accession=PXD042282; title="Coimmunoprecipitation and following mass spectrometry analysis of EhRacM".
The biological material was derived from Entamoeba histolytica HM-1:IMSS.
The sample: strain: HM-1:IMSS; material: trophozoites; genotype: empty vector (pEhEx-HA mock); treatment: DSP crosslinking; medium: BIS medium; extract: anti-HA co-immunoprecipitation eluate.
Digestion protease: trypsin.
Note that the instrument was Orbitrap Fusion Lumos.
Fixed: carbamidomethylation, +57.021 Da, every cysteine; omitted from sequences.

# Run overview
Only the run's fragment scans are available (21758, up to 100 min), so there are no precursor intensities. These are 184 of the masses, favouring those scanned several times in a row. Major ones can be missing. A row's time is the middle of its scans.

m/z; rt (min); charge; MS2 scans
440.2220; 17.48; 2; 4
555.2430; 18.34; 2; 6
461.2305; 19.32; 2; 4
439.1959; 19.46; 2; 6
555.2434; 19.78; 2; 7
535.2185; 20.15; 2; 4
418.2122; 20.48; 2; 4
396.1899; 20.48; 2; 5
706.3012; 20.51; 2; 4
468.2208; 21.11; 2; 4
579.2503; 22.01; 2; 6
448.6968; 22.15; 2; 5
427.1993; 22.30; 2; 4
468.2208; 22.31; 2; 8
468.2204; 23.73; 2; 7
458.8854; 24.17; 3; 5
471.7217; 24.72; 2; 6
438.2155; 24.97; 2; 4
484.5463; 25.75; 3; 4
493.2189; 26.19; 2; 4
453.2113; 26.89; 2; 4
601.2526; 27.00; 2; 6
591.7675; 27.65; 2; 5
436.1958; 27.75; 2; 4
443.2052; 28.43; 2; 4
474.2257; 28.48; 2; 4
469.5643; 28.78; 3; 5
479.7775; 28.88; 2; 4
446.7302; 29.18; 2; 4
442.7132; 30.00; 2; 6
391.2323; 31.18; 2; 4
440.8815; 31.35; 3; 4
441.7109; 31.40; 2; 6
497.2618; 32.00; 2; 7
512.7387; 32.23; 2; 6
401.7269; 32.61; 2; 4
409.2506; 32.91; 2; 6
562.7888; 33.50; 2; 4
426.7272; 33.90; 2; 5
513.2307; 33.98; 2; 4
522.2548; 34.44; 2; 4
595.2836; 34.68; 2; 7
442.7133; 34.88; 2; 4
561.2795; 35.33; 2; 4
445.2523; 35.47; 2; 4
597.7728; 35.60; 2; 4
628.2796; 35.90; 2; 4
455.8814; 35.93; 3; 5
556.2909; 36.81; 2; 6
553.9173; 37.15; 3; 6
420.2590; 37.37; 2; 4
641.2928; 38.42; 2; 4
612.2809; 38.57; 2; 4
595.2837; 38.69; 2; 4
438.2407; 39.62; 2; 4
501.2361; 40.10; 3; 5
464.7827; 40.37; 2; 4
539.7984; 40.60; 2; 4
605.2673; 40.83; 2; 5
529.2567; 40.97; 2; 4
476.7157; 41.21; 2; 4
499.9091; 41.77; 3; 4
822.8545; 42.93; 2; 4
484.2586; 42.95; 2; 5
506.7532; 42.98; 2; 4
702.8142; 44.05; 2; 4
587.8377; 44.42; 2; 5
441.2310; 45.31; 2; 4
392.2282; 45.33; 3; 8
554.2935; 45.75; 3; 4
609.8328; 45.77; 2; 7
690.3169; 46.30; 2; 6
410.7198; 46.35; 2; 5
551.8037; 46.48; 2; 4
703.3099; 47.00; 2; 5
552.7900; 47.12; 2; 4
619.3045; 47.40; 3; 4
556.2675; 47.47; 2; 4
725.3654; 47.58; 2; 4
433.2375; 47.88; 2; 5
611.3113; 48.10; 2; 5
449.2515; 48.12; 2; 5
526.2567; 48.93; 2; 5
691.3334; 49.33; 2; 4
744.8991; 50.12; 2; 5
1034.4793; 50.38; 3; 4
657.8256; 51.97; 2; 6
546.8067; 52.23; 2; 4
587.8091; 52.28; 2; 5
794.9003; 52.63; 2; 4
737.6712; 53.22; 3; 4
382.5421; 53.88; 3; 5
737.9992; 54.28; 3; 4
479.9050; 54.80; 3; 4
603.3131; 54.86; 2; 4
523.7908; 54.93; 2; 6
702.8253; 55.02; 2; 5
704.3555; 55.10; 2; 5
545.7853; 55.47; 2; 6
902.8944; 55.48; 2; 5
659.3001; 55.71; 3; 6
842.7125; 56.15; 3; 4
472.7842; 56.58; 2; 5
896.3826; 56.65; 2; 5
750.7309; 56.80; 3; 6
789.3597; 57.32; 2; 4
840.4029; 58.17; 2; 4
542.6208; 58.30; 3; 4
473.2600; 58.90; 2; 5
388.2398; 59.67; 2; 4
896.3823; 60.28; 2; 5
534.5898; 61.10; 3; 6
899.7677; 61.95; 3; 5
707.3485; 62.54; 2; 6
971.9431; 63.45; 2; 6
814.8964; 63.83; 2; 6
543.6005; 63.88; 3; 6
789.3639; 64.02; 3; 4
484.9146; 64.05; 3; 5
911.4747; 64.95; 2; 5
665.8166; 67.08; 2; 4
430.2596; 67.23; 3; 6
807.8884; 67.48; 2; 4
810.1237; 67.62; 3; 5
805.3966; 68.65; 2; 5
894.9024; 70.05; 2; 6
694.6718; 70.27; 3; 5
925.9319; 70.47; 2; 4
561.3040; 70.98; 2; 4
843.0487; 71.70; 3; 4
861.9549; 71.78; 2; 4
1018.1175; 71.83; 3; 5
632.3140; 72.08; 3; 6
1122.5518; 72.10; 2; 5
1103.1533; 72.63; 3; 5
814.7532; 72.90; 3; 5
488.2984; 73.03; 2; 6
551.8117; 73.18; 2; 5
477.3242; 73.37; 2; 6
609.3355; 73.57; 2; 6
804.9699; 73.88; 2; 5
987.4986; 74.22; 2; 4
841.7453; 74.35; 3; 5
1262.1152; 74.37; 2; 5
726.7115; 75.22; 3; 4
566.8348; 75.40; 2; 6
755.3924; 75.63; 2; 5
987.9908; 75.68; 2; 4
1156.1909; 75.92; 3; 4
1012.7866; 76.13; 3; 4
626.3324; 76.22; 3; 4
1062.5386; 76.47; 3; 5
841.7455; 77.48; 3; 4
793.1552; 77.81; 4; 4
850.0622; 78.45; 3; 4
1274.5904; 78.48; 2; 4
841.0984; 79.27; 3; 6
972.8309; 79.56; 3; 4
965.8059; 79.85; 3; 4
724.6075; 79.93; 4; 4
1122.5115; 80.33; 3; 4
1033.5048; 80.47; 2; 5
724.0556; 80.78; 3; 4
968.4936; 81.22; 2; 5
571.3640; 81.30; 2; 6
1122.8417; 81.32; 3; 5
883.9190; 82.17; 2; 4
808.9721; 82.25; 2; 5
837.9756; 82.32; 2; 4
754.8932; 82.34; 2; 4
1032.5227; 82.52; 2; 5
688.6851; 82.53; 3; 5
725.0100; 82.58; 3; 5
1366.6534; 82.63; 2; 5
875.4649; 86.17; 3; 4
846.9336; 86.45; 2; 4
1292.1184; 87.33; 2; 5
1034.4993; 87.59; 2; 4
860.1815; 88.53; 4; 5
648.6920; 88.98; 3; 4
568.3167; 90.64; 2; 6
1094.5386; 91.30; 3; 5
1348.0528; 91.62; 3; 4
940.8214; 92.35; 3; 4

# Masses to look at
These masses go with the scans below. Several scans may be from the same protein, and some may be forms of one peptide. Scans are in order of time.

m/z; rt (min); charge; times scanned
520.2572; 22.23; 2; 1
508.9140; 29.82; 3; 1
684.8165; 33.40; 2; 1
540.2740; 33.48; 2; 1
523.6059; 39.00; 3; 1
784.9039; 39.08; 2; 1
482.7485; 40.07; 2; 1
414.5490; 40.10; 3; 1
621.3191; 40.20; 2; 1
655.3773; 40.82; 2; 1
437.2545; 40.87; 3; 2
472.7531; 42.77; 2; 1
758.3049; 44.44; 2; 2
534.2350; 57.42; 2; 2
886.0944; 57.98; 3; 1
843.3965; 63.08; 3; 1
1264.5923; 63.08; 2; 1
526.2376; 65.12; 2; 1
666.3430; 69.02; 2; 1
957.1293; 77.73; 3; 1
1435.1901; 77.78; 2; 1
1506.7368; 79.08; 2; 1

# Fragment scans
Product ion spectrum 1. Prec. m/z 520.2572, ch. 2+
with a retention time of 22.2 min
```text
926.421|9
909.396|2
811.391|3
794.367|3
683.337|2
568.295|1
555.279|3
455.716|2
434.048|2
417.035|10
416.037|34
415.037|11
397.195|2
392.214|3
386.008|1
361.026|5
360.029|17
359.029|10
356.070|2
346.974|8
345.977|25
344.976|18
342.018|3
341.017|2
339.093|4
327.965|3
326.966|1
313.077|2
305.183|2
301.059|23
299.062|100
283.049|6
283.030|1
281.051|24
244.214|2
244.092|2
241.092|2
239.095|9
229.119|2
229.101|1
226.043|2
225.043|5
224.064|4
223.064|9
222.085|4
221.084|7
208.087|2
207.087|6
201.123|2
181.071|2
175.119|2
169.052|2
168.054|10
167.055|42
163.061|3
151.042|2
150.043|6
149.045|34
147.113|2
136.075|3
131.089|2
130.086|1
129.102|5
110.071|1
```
Best hit: IDQQYSGTK
Match probability: 90%
From: Coronin (EHI_083590, C4M943)
Peak annotations:
ion	m/z
y1-H2O	129.102
y1-NH3	130.086
immonium Y	136.075
y1	147.113
a2	201.123
b2	229.119
y3	305.183
y4	392.214
y7-H2O^2+	397.195
y5	555.279
y6	683.337
y7-NH3	794.367
y7	811.391
y8-NH3	909.396
y8	926.421

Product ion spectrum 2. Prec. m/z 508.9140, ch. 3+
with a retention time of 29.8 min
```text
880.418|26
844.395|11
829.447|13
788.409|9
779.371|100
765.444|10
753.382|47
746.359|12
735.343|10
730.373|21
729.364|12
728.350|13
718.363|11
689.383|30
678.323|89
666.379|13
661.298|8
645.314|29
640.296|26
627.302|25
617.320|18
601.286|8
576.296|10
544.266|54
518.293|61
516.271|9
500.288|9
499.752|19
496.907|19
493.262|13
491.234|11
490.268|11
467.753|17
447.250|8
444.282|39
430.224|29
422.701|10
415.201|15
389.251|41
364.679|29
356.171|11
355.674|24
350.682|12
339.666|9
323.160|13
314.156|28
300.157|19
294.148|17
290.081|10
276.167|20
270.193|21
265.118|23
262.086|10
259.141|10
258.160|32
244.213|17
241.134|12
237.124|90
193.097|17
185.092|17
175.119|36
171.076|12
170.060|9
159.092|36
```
Best hit: RICNTTTCEITR
Match probability: 99%
From: Coronin (EHI_083590, C4M943)
Peak annotations:
ion	m/z
y1	175.119
y2-NH3	259.141
int. TC	262.086
b2	270.193
y2	276.167
int. CE	290.081
b5-H2O^2+	314.156
b5^2+	323.160
y5^2+	339.666
b6-H2O^2+	364.679
y3	389.251
b7-H2O^2+	415.201
b3	430.224
y8^2+	491.234
a4	516.271
y4	518.293
b4	544.266
a5	617.320
b5-H2O	627.302
b5	645.314
y5-NH3	661.298
y5	678.323
a6	718.363
b6-H2O	728.350
b6	746.359
y6	779.371
y7	880.418

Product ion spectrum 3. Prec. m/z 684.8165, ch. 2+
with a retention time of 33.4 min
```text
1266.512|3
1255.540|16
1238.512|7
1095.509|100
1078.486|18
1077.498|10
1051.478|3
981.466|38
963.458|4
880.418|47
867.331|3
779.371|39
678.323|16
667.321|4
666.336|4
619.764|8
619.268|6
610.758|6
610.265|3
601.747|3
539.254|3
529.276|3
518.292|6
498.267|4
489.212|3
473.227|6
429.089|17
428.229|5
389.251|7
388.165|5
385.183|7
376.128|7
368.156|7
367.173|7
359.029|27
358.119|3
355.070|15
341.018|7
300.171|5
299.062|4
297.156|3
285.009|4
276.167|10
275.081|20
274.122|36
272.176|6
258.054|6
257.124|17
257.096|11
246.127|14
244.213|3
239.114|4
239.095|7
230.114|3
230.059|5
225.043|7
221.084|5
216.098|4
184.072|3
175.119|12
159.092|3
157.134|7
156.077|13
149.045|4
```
Compared with scan 2, the neutral mass is about 156.10 Da lighter. Shared peaks include that scan's y1, y2, y3, y4, y5, y6 and y7. Shifted by that mass: scan 2's b3 to 274.122 (b2 here), b4 to 388.165 (b3 here), b5 to 489.212 (b4 here).
Best hit: ICNTTTCEITR
Match probability: 99%
From: Coronin (EHI_083590, C4M943)
Peak annotations:
ion	m/z
y1	175.119
int. NT	216.098
a2	246.127
b2	274.122
int. CN	275.081
y2	276.167
int. CNT-H2O	358.119
int. CNT	376.128
b3	388.165
y3	389.251
b4	489.212
y4	518.292
y9-H2O^2+	539.254
y10-H2O^2+	619.268
y10-NH3^2+	619.764
y5	678.323
y6	779.371
y7	880.418
y8-H2O	963.458
y8	981.466
y9-H2O	1077.498
y9-NH3	1078.486
y9	1095.509
y10-NH3	1238.512
y10	1255.540

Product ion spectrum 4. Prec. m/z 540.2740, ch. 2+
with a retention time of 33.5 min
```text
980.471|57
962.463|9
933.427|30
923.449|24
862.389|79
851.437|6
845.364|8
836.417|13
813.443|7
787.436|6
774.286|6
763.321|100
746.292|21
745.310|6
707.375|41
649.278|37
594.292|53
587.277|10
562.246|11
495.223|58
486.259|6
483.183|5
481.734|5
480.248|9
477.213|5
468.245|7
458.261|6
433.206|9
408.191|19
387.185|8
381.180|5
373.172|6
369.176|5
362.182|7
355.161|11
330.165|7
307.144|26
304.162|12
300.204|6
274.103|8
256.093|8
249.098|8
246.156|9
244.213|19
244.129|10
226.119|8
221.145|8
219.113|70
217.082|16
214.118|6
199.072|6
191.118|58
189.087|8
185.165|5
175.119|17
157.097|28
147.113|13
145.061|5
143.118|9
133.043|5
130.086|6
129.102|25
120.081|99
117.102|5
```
Best hit: VGSELVSTCK
Match probability: 99%
From: Coronin (EHI_083590, C4M943)
Peak annotations:
ion	m/z
a2	129.102
y1-NH3	130.086
immonium C(cam)	133.043
y1	147.113
b2	157.097
b3-H2O	226.119
b3	244.129
int. GSE-H2O	256.093
int. GSE	274.103
y2	307.144
int. SEL	330.165
b4-H2O	355.161
b4	373.172
int. GSEL	387.185
y3	408.191
a5	458.261
b5-H2O	468.245
y4-H2O	477.213
y9-H2O^2+	481.734
b5	486.259
y4	495.223
y5	594.292
y6	707.375
y7	836.417
y8	923.449
b9	933.427
y9-H2O	962.463
y9	980.471
Probable second peptide in the scan: FAVNSEEER, charge 2, m/z 540.75; its peaks: y1 175.119, b2 219.113, y2 304.162, y3 433.206, y4 562.246, y5 649.278, y6 763.321, y7 862.389

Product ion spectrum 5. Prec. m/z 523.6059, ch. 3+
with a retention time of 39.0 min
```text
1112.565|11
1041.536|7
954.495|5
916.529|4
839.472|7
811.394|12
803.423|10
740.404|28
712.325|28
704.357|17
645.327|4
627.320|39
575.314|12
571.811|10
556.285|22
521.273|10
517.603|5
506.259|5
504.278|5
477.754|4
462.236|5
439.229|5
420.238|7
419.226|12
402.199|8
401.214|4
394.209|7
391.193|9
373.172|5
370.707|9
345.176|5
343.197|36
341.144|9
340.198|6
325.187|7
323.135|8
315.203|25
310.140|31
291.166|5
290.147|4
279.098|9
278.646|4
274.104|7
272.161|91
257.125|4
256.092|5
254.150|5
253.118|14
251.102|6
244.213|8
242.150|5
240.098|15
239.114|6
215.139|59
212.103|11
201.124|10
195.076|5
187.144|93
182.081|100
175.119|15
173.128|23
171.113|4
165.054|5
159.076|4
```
Best hit: QQTVASDVLAHQGSK
Match probability: 99%
From: Coronin (EHI_083590, C4M943)
Peak annotations:
ion	m/z
b2-H2O	239.114
b2-NH3	240.098
int. TVA-H2O	254.150
int. ASD-H2O	256.092
b2	257.125
int. TVA	272.161
int. ASD	274.104
y5^2+	278.646
y3	291.166
b3-NH3	341.144
y7^2+	370.707
int. VASD	373.172
y4-H2O	401.214
y4-NH3	402.199
y4	419.226
y8^2+	420.238
b4-H2O	439.229
y9^2+	477.754
parent-H2O^3+	517.603
y10^2+	521.273
y5	556.285
y6	627.320
b7-H2O	712.325
y7	740.404
b8-H2O	811.394
y8	839.472
y9	954.495
y10	1041.536
y11	1112.565
Probable second peptide in the scan: YDM(+15.99)PNKVEAITDR, charge 3, m/z 523.25; its peaks: y1 175.119, b2 279.098, y2 290.147, y3 391.193, y4 504.278, y5 575.314, y6 704.357, y7 803.423

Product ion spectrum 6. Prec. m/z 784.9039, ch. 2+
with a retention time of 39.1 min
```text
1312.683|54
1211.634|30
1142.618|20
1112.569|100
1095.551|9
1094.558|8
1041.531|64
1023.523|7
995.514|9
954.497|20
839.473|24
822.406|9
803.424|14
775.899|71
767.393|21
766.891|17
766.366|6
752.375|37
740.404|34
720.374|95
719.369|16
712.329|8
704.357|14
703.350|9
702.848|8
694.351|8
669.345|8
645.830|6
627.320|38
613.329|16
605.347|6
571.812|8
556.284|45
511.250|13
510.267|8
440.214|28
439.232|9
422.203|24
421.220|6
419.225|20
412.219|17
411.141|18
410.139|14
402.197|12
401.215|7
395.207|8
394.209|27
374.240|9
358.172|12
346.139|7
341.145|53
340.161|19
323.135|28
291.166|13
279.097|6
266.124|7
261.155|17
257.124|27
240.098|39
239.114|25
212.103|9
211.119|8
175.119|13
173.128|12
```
Same neutral mass as scan 5, in a different charge state and at about the same time. Recurring here: scan 5's y4, y5, y6, y7, y8, y9, y10 and y11.
Best hit: QQTVASDVLAHQGSK
Match probability: 99%
From: Coronin (EHI_083590, C4M943)
Peak annotations:
ion	m/z
b2-H2O	239.114
b2-NH3	240.098
b2	257.124
int. HQ	266.124
y3	291.166
b3-H2O	340.161
b3-NH3	341.145
b3	358.172
y4-H2O	401.215
y4-NH3	402.197
y4	419.225
b4-H2O	439.232
b4-NH3	440.214
b5-H2O	510.267
b5-NH3	511.250
y5	556.284
y6	627.320
b14-H2O^2+	702.848
b14-H2O^2+ M+1	703.350
b7-H2O	712.329
y7	740.404
parent-H2O^2+	775.899
y8	839.473
y9	954.497
b10-H2O	995.514
y10-H2O	1023.523
y10	1041.531
y11-H2O	1094.558
y11-NH3	1095.551
y11	1112.569
y12	1211.634
y13	1312.683

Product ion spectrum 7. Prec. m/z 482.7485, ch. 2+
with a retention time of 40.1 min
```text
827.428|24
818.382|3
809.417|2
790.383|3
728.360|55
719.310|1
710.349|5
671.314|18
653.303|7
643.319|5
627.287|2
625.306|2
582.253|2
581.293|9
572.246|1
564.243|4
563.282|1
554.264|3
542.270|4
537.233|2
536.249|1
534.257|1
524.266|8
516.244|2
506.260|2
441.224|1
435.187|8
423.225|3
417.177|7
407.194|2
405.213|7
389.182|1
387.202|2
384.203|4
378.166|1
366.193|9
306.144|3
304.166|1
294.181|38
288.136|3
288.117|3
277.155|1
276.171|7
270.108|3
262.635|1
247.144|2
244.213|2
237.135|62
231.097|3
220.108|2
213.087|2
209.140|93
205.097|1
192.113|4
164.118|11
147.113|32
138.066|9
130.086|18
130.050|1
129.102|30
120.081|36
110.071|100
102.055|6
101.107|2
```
Best hit: HVFGTEFK
Match probability: 99%
From: Coronin (EHI_083590, C4M943)
Peak annotations:
ion	m/z
immonium K	101.107
immonium E	102.055
immonium H	110.071
immonium F	120.081
y1-H2O	129.102
y1-NH3	130.086
y1	147.113
int. FG	205.097
a2	209.140
int. TE-H2O	213.087
int. TE	231.097
b2	237.135
int. VF	247.144
int. GTE-H2O	270.108
y2-H2O	276.171
y2-NH3	277.155
int. GTE	288.117
int. FGT-H2O	288.136
y2	294.181
int. VFG	304.166
int. FGT	306.144
b3-H2O	366.193
int. TEF	378.166
b3	384.203
y3-H2O	405.213
y3	423.225
int. FGTE	435.187
b4	441.224
y4-H2O	506.260
y4	524.266
b5	542.270
y5-H2O	563.282
y5	581.293
a6	643.319
b6-H2O	653.303
b6	671.314
y6-H2O	710.349
y6	728.360
a7	790.383
y7-H2O	809.417
b7	818.382
y7	827.428

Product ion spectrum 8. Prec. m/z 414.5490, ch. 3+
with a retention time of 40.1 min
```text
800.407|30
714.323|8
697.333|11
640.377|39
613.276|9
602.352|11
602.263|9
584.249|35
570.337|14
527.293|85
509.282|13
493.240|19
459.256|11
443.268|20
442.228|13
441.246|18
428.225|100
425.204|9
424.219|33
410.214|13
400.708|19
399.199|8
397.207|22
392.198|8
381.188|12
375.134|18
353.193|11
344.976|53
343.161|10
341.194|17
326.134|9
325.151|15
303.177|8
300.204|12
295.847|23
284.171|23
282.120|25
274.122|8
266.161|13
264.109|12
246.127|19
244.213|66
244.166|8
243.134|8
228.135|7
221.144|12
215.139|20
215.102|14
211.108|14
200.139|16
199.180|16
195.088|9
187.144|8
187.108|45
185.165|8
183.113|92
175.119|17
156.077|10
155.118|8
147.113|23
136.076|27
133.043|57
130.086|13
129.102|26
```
Best hit: QVDVCLVSGHK
Match probability: 99%
From: Coronin (EHI_083590, C4M943)
Peak annotations:
ion	m/z
y1-H2O	129.102
y1-NH3	130.086
immonium C(cam)	133.043
y1	147.113
int. VS	187.108
int. GH	195.088
a2	200.139
b2-NH3	211.108
int. VD	215.102
b2	228.135
int. CL-CO	246.127
int. SGH-H2O	264.109
y2-H2O	266.161
int. CL	274.122
int. SGH	282.120
y2	284.171
b3-H2O	325.151
b3-NH3	326.134
y3	341.194
b3	343.161
int. DVC	375.134
int. VSGH	381.188
y7-NH3^2+	392.198
y7^2+	400.708
y4-H2O	410.214
b4-H2O	424.219
b4-NH3	425.204
y4	428.225
b4	442.228
y5-H2O	509.282
y5	527.293
b5-H2O	584.249
b5	602.263
y6	640.377
b6-H2O	697.333
y7	800.407

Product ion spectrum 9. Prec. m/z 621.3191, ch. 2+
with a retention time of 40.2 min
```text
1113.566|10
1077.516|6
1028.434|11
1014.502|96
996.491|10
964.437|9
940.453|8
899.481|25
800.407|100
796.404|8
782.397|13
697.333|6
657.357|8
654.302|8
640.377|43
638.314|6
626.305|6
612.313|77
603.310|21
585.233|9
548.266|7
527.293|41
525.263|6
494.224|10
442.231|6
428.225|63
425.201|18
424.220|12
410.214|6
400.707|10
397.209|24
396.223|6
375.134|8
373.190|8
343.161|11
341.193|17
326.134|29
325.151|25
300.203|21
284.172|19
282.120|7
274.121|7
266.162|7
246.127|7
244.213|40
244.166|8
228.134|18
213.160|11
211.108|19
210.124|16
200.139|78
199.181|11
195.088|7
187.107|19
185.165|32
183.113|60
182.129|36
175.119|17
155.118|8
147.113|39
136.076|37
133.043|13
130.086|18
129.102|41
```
Same neutral mass as scan 8, at another charge and at about the same time. Recurring here: scan 8's y1, y2, y3, y4, y5, y6, y7 and y7^2+.
Best hit: QVDVCLVSGHK
Match probability: 99%
From: Coronin (EHI_083590, C4M943)
Peak annotations:
ion	m/z
y1-H2O	129.102
y1-NH3	130.086
immonium C(cam)	133.043
y1	147.113
int. LV-CO	185.165
int. VS	187.107
int. GH	195.088
a2	200.139
b2-H2O	210.124
b2-NH3	211.108
int. LV	213.160
b2	228.134
int. CL-CO	246.127
y2-H2O	266.162
int. CL	274.121
int. SGH	282.120
y2	284.172
b3-H2O	325.151
b3-NH3	326.134
y3	341.193
b3	343.161
int. VCL	373.190
int. DVC	375.134
y7^2+	400.707
y4-H2O	410.214
b4-H2O	424.220
b4-NH3	425.201
y4	428.225
b4	442.231
y5	527.293
b10^2+	548.266
b5-NH3	585.233
parent-H2O^2+	612.313
y6	640.377
b6-H2O	697.333
y7-H2O	782.397
b7-H2O	796.404
y7	800.407
y8	899.481
b9-H2O	940.453
y9-H2O	996.491
y9	1014.502
b10-H2O	1077.516
y10	1113.566

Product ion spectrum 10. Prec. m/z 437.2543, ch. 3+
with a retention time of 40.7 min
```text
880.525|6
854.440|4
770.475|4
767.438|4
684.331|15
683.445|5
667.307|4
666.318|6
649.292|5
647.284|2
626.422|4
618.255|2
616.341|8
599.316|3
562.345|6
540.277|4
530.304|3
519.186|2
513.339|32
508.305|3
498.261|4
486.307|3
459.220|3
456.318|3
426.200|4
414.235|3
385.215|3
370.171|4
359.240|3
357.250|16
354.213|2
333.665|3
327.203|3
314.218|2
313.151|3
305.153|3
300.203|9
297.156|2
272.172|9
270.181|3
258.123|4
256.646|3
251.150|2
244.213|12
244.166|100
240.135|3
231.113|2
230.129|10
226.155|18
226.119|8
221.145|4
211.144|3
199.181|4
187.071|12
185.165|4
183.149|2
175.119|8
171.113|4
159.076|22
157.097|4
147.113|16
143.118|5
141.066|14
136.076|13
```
Best hit: GEKPQSGLGVIPK
Match probability: 99%
From: Coronin (EHI_083590, C4M943)
Peak annotations:
ion	m/z
int. GL-CO	143.118
y1	147.113
int. GV	157.097
a2	159.076
int. GL	171.113
int. IP-CO	183.149
b2	187.071
int. IP	211.144
int. PQ	226.119
y2-H2O	226.155
y2	244.166
int. LGV	270.181
b3-H2O	297.156
b6-H2O^2+	305.153
int. PQS	313.151
int. GLGV	327.203
b7-H2O^2+	333.665
int. KPQ	354.213
y3	357.250
int. PQSG	370.171
y4	456.318
y5	513.339
b5	540.277
y11^2+	562.345
y6	626.422
b7-H2O	666.318
b7-NH3	667.307
y7	683.445
b7	684.331
y8	770.475
b9	854.440
y9-H2O	880.525

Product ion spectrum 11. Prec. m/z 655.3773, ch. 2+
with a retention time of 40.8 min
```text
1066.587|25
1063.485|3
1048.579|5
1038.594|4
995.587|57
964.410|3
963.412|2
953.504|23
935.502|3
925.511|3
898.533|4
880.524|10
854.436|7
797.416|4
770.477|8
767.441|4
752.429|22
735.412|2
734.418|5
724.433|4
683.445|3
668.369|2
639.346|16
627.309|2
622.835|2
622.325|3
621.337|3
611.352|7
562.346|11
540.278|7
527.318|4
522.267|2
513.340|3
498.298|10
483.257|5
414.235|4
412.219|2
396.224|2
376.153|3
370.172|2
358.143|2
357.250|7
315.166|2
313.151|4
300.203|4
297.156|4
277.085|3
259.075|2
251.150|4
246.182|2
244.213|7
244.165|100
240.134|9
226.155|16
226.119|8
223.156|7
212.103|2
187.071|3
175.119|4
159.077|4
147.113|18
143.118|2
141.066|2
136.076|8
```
Same neutral mass as scan 10, at another charge and at about the same time. Recurring here: that scan's b9, y1, y2, y3, y5, y7, y8 and y11^2+.
Best hit: GEKPQSGLGVIPK
Match probability: 99%
From: Coronin (EHI_083590, C4M943)
Peak annotations:
ion	m/z
y1	147.113
a2	159.077
b2	187.071
int. PQ	226.119
y2-H2O	226.155
y2	244.165
b3-H2O	297.156
int. PQS	313.151
b3	315.166
y3	357.250
int. PQSG	370.172
b4	412.219
int. EKPQ	483.257
y10^2+	498.298
y5	513.340
b5-H2O	522.267
b5	540.278
y11^2+	562.346
b6	627.309
y7	683.445
y8	770.477
b8	797.416
b9	854.436
y9-H2O	880.524
y9	898.533
a10	925.511
b10-H2O	935.502
b10	953.504
y10	995.587
a11	1038.594
b11-H2O	1048.579
b11	1066.587

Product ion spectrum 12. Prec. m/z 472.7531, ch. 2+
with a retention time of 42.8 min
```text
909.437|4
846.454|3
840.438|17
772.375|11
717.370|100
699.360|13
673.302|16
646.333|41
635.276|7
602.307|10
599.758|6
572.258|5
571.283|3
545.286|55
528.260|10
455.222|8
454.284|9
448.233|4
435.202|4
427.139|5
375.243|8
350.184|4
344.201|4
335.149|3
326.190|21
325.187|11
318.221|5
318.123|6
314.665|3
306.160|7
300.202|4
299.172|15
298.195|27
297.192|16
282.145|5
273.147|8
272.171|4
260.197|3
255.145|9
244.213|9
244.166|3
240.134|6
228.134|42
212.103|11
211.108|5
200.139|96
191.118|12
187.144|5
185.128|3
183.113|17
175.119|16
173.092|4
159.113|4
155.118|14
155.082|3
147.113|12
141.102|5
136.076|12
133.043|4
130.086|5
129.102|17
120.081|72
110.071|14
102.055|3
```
Best hit: NLATPLCR
Match probability: 99%
From: Coronin (EHI_083590, C4M943)
Peak annotations:
ion	m/z
immonium C(cam)	133.043
int. AT-H2O	155.082
int. AT	173.092
y1	175.119
int. LA	185.128
a2	200.139
b2-NH3	211.108
b2	228.134
y4^2+	273.147
b3-NH3	282.145
b3	299.172
y5-H2O^2+	314.665
y2-NH3	318.123
y2	335.149
y6-H2O^2+	350.184
y3	448.233
y4-NH3	528.260
y4	545.286
y5	646.333
y6-H2O	699.360
y6	717.370

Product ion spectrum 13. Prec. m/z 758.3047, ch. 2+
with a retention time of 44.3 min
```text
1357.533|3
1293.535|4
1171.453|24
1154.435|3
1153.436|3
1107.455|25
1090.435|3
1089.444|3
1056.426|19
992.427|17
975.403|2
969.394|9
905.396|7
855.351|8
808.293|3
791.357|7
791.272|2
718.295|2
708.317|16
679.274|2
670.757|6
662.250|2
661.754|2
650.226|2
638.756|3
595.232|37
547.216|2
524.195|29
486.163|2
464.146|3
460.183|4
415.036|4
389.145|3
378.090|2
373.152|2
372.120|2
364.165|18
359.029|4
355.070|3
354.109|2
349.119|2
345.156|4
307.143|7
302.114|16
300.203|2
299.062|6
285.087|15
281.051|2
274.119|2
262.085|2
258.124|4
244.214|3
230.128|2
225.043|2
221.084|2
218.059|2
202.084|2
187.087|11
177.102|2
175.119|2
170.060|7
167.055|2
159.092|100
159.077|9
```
Best hit: SAWDSNM(+15.99)IACGCK
Match probability: 99%
From: Coronin (EHI_083590, C4M943)
Peak annotations:
ion	m/z
b2	159.077
immonium W	159.092
int. CG	218.059
int. AW-CO	230.128
int. AW	258.124
int. NM(+15.99)	262.085
int. WD-CO	274.119
int. WD	302.114
y2	307.143
b3	345.156
int. SNM(+15.99)	349.119
y3	364.165
int. AWD	373.152
int. CGC	378.090
int. WDS	389.145
b4	460.183
int. DSNM(+15.99)	464.146
y4	524.195
b5	547.216
y5	595.232
y11-NH3^2+	670.757
y11^2+	679.274
y6	708.317
b7-NH3	791.272
y7-CH4SO	791.357
b7	808.293
y7	855.351
y8-CH4SO	905.396
y8	969.394
y9-CH4SO	992.427
y9	1056.426
y10-CH4SO	1107.455
y10-H2O	1153.436
y10-NH3	1154.435
y10	1171.453
y11-CH4SO	1293.535
y11	1357.533

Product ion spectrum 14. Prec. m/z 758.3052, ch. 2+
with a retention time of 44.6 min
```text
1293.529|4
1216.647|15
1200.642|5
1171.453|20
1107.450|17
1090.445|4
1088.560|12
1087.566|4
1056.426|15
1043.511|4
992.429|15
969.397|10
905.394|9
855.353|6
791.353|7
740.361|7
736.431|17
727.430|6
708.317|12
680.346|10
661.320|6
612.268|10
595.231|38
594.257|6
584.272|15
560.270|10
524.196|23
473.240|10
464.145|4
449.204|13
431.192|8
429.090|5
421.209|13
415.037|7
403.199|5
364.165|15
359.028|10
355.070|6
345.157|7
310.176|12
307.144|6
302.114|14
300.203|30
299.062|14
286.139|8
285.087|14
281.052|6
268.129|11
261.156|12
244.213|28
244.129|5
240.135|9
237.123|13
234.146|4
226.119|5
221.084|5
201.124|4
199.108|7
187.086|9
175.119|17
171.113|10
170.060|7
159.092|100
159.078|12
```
Same precursor as scan 13 and at about the same time. Recurring here: scan 13's y3, y4, y5, y6, y7, y8, y9 and y10.
Best hit: SAWDSNM(+15.99)IACGCK
Match probability: 99%
From: Coronin (EHI_083590, C4M943)
Peak annotations:
ion	m/z
b2	159.078
immonium W	159.092
y2	307.144
b3	345.157
y3	364.165
int. DSNM(+15.99)	464.145
y4	524.196
y5	595.231
y6	708.317
y7-CH4SO	791.353
y7	855.353
y8-CH4SO	905.394
y8	969.397
y9-CH4SO	992.429
y9	1056.426
y10-CH4SO	1107.450
y10	1171.453
y11-CH4SO	1293.529

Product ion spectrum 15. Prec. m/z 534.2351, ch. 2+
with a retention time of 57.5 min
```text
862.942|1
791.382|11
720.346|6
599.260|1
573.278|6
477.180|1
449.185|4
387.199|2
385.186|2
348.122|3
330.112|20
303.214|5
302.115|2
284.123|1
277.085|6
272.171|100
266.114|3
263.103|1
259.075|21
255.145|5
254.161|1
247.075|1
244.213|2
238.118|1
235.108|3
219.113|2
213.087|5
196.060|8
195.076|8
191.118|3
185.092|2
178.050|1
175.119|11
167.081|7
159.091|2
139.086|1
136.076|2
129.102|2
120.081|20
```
Best hit: EM(+15.99)AFWDPR
Match probability: 99%
From: Coronin (EHI_083590, C4M943)
Peak annotations:
ion	m/z
immonium F	120.081
immonium W	159.091
y1	175.119
int. AF-CO	191.118
b2-CH4SO	213.087
int. AF	219.113
y2-H2O	254.161
y2-NH3	255.145
b2-H2O	259.075
y2	272.171
b2	277.085
b3-CH4SO	284.123
int. WD	302.115
b3-H2O	330.112
b3	348.122
y3	387.199
int. FWD	449.185
b4-H2O	477.180
y4	573.278
y5	720.346
y6	791.382

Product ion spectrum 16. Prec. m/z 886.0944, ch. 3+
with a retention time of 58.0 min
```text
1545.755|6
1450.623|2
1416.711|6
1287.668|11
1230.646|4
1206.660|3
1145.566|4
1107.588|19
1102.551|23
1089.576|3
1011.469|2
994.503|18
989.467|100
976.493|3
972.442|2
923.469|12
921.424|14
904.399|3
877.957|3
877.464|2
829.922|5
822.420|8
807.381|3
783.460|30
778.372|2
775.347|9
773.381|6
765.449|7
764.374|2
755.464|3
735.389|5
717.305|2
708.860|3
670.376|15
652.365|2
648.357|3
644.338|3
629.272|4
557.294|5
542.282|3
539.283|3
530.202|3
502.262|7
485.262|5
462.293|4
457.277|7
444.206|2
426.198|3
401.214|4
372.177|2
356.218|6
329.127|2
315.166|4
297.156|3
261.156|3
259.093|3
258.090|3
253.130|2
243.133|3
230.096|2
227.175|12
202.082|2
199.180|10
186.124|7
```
Best hit: KVGTCNFNPCASNVLATSSADTTIK
Match probability: 90%
From: Coronin (EHI_083590, C4M943)
Peak annotations:
ion	m/z
int. PCA	329.127
y4	462.293
int. PCASN	530.202
int. PCASNV	629.272
y6	648.357
b13-NH3^2+	717.305
y7	735.389
b14^2+	775.347
b7	807.381
y8	822.420
b8-NH3	904.399
b8	921.424
y9	923.469
y10-H2O	976.493
y10	994.503
y11-H2O	1089.576
y11	1107.588
y12	1206.660
b13	1450.623
Probable second peptide in the scan: ILEEGKIPNFETPER, charge 2, m/z 886.47; its peaks: b2 227.175, b3 356.218, y3 401.214, b4 485.262, y4 502.262, b5 542.282, b6 670.376, y6 778.372, b7 783.460, y8 989.467, y9 1102.551, y10 1230.646, y11 1287.668, y12 1416.711, y13 1545.755

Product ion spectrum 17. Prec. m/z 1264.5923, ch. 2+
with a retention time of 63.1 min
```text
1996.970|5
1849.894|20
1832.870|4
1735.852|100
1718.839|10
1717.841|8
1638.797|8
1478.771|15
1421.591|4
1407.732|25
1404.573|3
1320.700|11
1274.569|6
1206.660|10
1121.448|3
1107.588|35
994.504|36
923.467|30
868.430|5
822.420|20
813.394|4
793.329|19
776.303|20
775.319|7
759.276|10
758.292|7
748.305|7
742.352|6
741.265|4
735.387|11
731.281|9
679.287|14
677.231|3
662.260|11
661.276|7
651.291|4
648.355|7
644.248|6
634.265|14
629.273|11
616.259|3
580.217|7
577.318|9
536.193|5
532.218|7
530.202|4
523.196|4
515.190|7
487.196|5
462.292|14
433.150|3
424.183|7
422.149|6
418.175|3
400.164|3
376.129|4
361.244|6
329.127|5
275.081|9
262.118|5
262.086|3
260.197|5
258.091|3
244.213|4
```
Relative to scan 16, this peptide measures about 128.09 Da lighter. Shared peaks include scan 16's y4, y6, y7, y8, y9, y10, y11 and y12. Shifted by that mass: that scan's b7 to 679.287 (b6 here), b8 to 793.329 (b7 here).
Best hit: VGTCNFNPCASNVLATSSADTTIK
Match probability: 99%
From: Coronin (EHI_083590, C4M943)
Peak annotations:
ion	m/z
int. PC	258.091
y2	260.197
int. TC	262.086
int. NF	262.118
int. CN	275.081
int. PCA	329.127
y3	361.244
int. TCN	376.129
b4-H2O	400.164
b4	418.175
int. CNF	422.149
int. GTCN	433.150
y4	462.292
b5-NH3	515.190
int. TCNF	523.196
int. PCASN	530.202
b5	532.218
int. CNFN	536.193
y5	577.318
int. PCASNV	629.273
y6	648.355
a6	651.291
b6-H2O	661.276
b6-NH3	662.260
b6	679.287
y7	735.387
b7-H2O	775.319
b7-NH3	776.303
b7	793.329
y8	822.420
y17^2+	868.430
y9	923.467
y10	994.504
y11	1107.588
b10	1121.448
y12	1206.660
y13	1320.700
b13-NH3	1404.573
y14	1407.732
b13	1421.591
y15	1478.771
y16	1638.797
y17-H2O	1717.841
y17-NH3	1718.839
y17	1735.852
y18-NH3	1832.870
y18	1849.894
y19	1996.970

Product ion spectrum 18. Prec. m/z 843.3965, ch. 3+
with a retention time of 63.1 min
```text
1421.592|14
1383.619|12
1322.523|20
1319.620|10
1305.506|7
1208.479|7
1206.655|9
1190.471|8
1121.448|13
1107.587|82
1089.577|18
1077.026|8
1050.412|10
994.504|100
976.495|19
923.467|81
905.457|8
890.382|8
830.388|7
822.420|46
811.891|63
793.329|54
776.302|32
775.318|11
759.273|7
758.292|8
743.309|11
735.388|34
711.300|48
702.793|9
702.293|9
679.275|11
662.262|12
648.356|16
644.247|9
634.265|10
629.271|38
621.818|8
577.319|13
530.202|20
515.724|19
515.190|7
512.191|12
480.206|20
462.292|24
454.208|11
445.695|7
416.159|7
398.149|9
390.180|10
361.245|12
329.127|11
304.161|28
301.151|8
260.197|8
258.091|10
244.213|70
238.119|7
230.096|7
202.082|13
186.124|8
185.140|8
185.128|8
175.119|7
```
Same neutral mass as scan 17, at another charge and at about the same time. The peaks in common include scan 17's y5, y6, y7, y8, y9, y10, y11 and y12.
Best hit: VGTCNFNPCASNVLATSSADTTIK
Match probability: 99%
From: Coronin (EHI_083590, C4M943)
Peak annotations:
ion	m/z
int. LA	185.128
int. SN	202.082
int. PC-CO	230.096
int. PC	258.091
y2	260.197
int. SNV	301.151
int. PCA	329.127
y3	361.245
int. PCAS	416.159
y4	462.292
b5-NH3	515.190
int. PCASN	530.202
y5	577.319
int. PCASNV	629.271
y6	648.356
b6-NH3	662.262
y7	735.388
b7-H2O	775.318
b7-NH3	776.302
b7	793.329
y8	822.420
b8	890.382
y9-H2O	905.457
y9	923.467
y10-H2O	976.495
y10	994.504
b9	1050.412
y11-H2O	1089.577
y11	1107.587
b10	1121.448
b11-H2O	1190.471
y12	1206.655
b11	1208.479
b12-NH3	1305.506
b12	1322.523
b13	1421.592

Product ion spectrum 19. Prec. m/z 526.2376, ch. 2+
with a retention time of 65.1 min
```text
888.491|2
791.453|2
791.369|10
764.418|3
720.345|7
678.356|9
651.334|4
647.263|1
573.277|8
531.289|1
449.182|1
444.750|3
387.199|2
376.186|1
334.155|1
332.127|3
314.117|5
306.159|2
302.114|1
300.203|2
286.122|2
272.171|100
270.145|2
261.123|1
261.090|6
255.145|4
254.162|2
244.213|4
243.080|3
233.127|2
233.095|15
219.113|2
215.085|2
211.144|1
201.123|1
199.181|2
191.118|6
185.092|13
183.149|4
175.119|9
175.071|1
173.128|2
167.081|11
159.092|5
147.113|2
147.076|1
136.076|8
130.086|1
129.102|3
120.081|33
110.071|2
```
Relative to scan 15, the neutral mass is about 15.99 Da lighter. Shared peaks include that scan's y1, y2, y3, y4 and y5. Moved by the same mass: that scan's b2 to 261.090, b3 to 332.127.
Best hit: EMAFWDPR
Match probability: 99%
From: Coronin (EHI_083590, C4M943)
Peak annotations:
ion	m/z
immonium F	120.081
immonium W	159.092
y1	175.119
int. AF-CO	191.118
int. AF	219.113
a2	233.095
b2-H2O	243.080
y2-H2O	254.162
y2-NH3	255.145
b2	261.090
y2	272.171
int. WD	302.114
int. FW-CO	306.159
b3-H2O	314.117
b3	332.127
int. FW	334.155
y3	387.199
int. FWD	449.182
y4	573.277
b5-H2O	647.263
y5	720.345

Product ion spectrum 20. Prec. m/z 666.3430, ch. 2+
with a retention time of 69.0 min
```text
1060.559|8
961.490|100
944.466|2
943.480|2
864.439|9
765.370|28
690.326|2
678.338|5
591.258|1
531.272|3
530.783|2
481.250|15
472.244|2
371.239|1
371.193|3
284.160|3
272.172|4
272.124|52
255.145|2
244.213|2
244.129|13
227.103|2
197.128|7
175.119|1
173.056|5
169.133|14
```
Best hit: DGVVPVSFCVPR
Match probability: 99%
From: Coronin (EHI_083590, C4M943)
Peak annotations:
ion	m/z
int. VP-CO	169.133
b2	173.056
y1	175.119
int. VP	197.128
a3	244.129
y2-NH3	255.145
b3	272.124
y2	272.172
int. PVS	284.160
b4	371.193
y3	371.239
y8-H2O^2+	472.244
y8^2+	481.250
y9^2+	530.783
y4	531.272
int. PVSFC	591.258
y5	678.338
int. PVSFCV	690.326
y6	765.370
y7	864.439
y8-H2O	943.480
y8-NH3	944.466
y8	961.490
y9	1060.559

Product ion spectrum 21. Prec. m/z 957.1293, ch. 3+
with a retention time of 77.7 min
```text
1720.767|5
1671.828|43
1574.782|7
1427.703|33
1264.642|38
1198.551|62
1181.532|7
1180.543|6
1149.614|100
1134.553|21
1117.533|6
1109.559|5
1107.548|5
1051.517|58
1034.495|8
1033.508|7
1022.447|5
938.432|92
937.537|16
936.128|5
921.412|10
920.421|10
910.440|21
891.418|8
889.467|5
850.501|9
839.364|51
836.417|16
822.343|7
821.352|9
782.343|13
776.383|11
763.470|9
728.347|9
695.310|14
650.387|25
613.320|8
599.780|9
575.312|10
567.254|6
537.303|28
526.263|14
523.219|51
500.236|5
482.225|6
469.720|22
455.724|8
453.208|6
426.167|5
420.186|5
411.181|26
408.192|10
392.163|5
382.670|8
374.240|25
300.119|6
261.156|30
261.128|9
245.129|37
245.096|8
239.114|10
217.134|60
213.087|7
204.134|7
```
Best hit: HTVDNQSGVLM(+15.99)PFYDPDSSILYLGGK
Match probability: 99%
From: Coronin (EHI_083590, C4M943)
Peak annotations:
ion	m/z
y2	204.134
int. DP	213.087
int. PF-CO	217.134
b2	239.114
int. M(+15.99)P	245.096
int. PF	245.129
int. LM(+15.99)	261.128
y3	261.156
int. PDS	300.119
y4	374.240
b7-H2O^2+	382.670
int. M(+15.99)PF	392.163
int. PFY	408.192
b8-H2O^2+	411.181
b8^2+	420.186
int. FYD	426.167
b4	453.208
b9^2+	469.720
int. PDSSI	500.236
int. PFYD	523.219
b10^2+	526.263
y5	537.303
b5	567.254
y11^2+	575.312
b11^2+	599.780
int. PDSSIL	613.320
y6	650.387
b6	695.310
y7	763.470
b7	782.343
b8-H2O	821.352
b8-NH3	822.343
y15^2+	836.417
b8	839.364
y8	850.501
a9	910.440
b9-H2O	920.421
b9-NH3	921.412
y9	937.537
b9	938.432
b10-H2O	1033.508
b10-NH3	1034.495
b10	1051.517
b11-CH4SO	1134.553
y11	1149.614
b11-H2O	1180.543
b11-NH3	1181.532
b11	1198.551
y12	1264.642
y13	1427.703
y14	1574.782
y15	1671.828
b15	1720.767

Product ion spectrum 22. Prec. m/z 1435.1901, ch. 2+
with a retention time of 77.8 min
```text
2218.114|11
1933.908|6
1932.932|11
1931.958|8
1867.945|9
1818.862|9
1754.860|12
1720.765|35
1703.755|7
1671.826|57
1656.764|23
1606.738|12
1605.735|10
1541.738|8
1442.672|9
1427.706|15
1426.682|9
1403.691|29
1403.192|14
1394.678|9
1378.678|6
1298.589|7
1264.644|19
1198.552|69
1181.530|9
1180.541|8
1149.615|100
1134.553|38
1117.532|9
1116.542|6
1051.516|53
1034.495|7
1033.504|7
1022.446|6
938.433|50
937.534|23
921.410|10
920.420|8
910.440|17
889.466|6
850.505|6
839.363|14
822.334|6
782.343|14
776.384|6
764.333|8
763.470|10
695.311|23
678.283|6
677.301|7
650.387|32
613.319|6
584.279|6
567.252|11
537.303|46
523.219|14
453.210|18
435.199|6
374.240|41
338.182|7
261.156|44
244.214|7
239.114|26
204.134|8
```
Same neutral mass as scan 21, in a different charge state and at about the same time. Shared peaks include scan 21's y6, y7, y8, y9, y11, y12, y13 and y15.
Best hit: HTVDNQSGVLM(+15.99)PFYDPDSSILYLGGK
Match probability: 99%
From: Coronin (EHI_083590, C4M943)
Peak annotations:
ion	m/z
y2	204.134
b2	239.114
y3	261.156
b3	338.182
y4	374.240
b4-H2O	435.199
b4	453.210
int. PFYD	523.219
y5	537.303
b5	567.252
int. PDSSIL	613.319
y6	650.387
b6-H2O	677.301
b6-NH3	678.283
b6	695.311
y7	763.470
b7-H2O	764.333
b7	782.343
b8-NH3	822.334
b8	839.363
y8	850.505
a9	910.440
b9-H2O	920.420
b9-NH3	921.410
y9	937.534
b9	938.433
b10-H2O	1033.504
b10-NH3	1034.495
b10	1051.516
b11-CH4SO	1134.553
y11	1149.615
b11-H2O	1180.541
b11-NH3	1181.530
b11	1198.552
y12	1264.644
b13-CH4SO	1378.678
parent-CH4SO^2+	1403.192
parent-CH4SO^2+ M+1	1403.691
parent-NH3^2+	1426.682
y13	1427.706
b13	1442.672
b14-CH4SO	1541.738
b14	1605.735
b14 M+1	1606.738
b15-CH4SO	1656.764
y15	1671.826
b15	1720.765
y16-CH4SO	1754.860
y16	1818.862
y17-CH4SO	1867.945
y17	1931.958

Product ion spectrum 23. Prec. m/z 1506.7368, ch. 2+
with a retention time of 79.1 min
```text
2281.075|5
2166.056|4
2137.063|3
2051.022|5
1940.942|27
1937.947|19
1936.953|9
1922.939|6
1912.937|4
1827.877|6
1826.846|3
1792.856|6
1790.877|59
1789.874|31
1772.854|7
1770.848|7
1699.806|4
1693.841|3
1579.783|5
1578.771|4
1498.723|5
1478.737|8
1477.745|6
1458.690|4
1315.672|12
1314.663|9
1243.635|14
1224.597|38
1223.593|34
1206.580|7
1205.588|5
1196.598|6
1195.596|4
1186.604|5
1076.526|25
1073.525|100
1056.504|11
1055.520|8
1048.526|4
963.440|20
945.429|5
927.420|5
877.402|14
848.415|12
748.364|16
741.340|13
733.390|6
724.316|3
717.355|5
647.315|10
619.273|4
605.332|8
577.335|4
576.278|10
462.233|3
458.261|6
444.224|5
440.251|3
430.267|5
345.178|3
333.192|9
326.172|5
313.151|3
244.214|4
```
Best hit: KSEIFQDDIFPNTYAGIPVETANEWK
Match probability: 99%
From: Coronin (EHI_083590, C4M943)
Peak annotations:
ion	m/z
int. PNT	313.151
int. PVE	326.172
y2	333.192
b3	345.178
a4	430.267
b4-H2O	440.251
y3-H2O	444.224
b4	458.261
y3	462.233
y4	576.278
a5	577.335
b5	605.332
y5	647.315
b6	733.390
y6	748.364
b7	848.415
y7	877.402
b8-H2O	945.429
b8	963.440
a9	1048.526
y9-H2O	1055.520
y9-NH3	1056.504
y9	1073.525
b9	1076.526
y10	1186.604
a10	1195.596
a10 M+1	1196.598
b10-H2O	1205.588
b10-NH3	1206.580
b10	1223.593
b10 M+1	1224.597
y11	1243.635
y12	1314.663
y12 M+1	1315.672
y13	1477.745
y13 M+1	1478.737
y14	1578.771
y14 M+1	1579.783
y16-NH3	1772.854
y16	1789.874
y16 M+1	1790.877
b16	1826.846
b17-NH3	1922.939
y17	1936.953
y17 M+1	1937.947

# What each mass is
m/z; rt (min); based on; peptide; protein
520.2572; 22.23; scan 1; IDQQYSGTK; Coronin (C4M943)
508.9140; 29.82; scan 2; RICNTTTCEITR; Coronin (C4M943)
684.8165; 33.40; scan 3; ICNTTTCEITR; Coronin (C4M943)
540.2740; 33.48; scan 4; VGSELVSTCK; Coronin (C4M943)
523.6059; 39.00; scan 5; QQTVASDVLAHQGSK; Coronin (C4M943)
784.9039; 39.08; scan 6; QQTVASDVLAHQGSK; Coronin (C4M943)
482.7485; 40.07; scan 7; HVFGTEFK; Coronin (C4M943)
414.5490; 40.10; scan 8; QVDVCLVSGHK; Coronin (C4M943)
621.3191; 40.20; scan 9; QVDVCLVSGHK; Coronin (C4M943)
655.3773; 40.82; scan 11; GEKPQSGLGVIPK; Coronin (C4M943)
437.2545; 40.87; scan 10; GEKPQSGLGVIPK; Coronin (C4M943)
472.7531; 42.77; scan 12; NLATPLCR; Coronin (C4M943)
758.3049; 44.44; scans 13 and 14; SAWDSNM(+15.99)IACGCK; Coronin (C4M943)
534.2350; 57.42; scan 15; EM(+15.99)AFWDPR; Coronin (C4M943)
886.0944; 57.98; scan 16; KVGTCNFNPCASNVLATSSADTTIK; Coronin (C4M943)
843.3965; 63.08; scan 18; VGTCNFNPCASNVLATSSADTTIK; Coronin (C4M943)
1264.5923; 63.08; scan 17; VGTCNFNPCASNVLATSSADTTIK; Coronin (C4M943)
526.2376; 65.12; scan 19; EMAFWDPR; Coronin (C4M943)
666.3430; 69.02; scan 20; DGVVPVSFCVPR; Coronin (C4M943)
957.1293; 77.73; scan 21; HTVDNQSGVLM(+15.99)PFYDPDSSILYLGGK; Coronin (C4M943)
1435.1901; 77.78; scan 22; HTVDNQSGVLM(+15.99)PFYDPDSSILYLGGK; Coronin (C4M943)
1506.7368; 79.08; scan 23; KSEIFQDDIFPNTYAGIPVETANEWK; Coronin (C4M943)

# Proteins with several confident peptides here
- Scans 1, 2, 3, 4, 5, 6, 7, 8, 9, 10, 11, 12, 13, 14, 15, 16, 17, 18, 19, 20, 21, 22 and 23: 16 peptides of Coronin (EHI_083590, C4M943). These scans cover residues 13-29, 33-45, 70-80, 132-156, 184-193, 204-218, 243-309 and 316-353 of its 433 residues.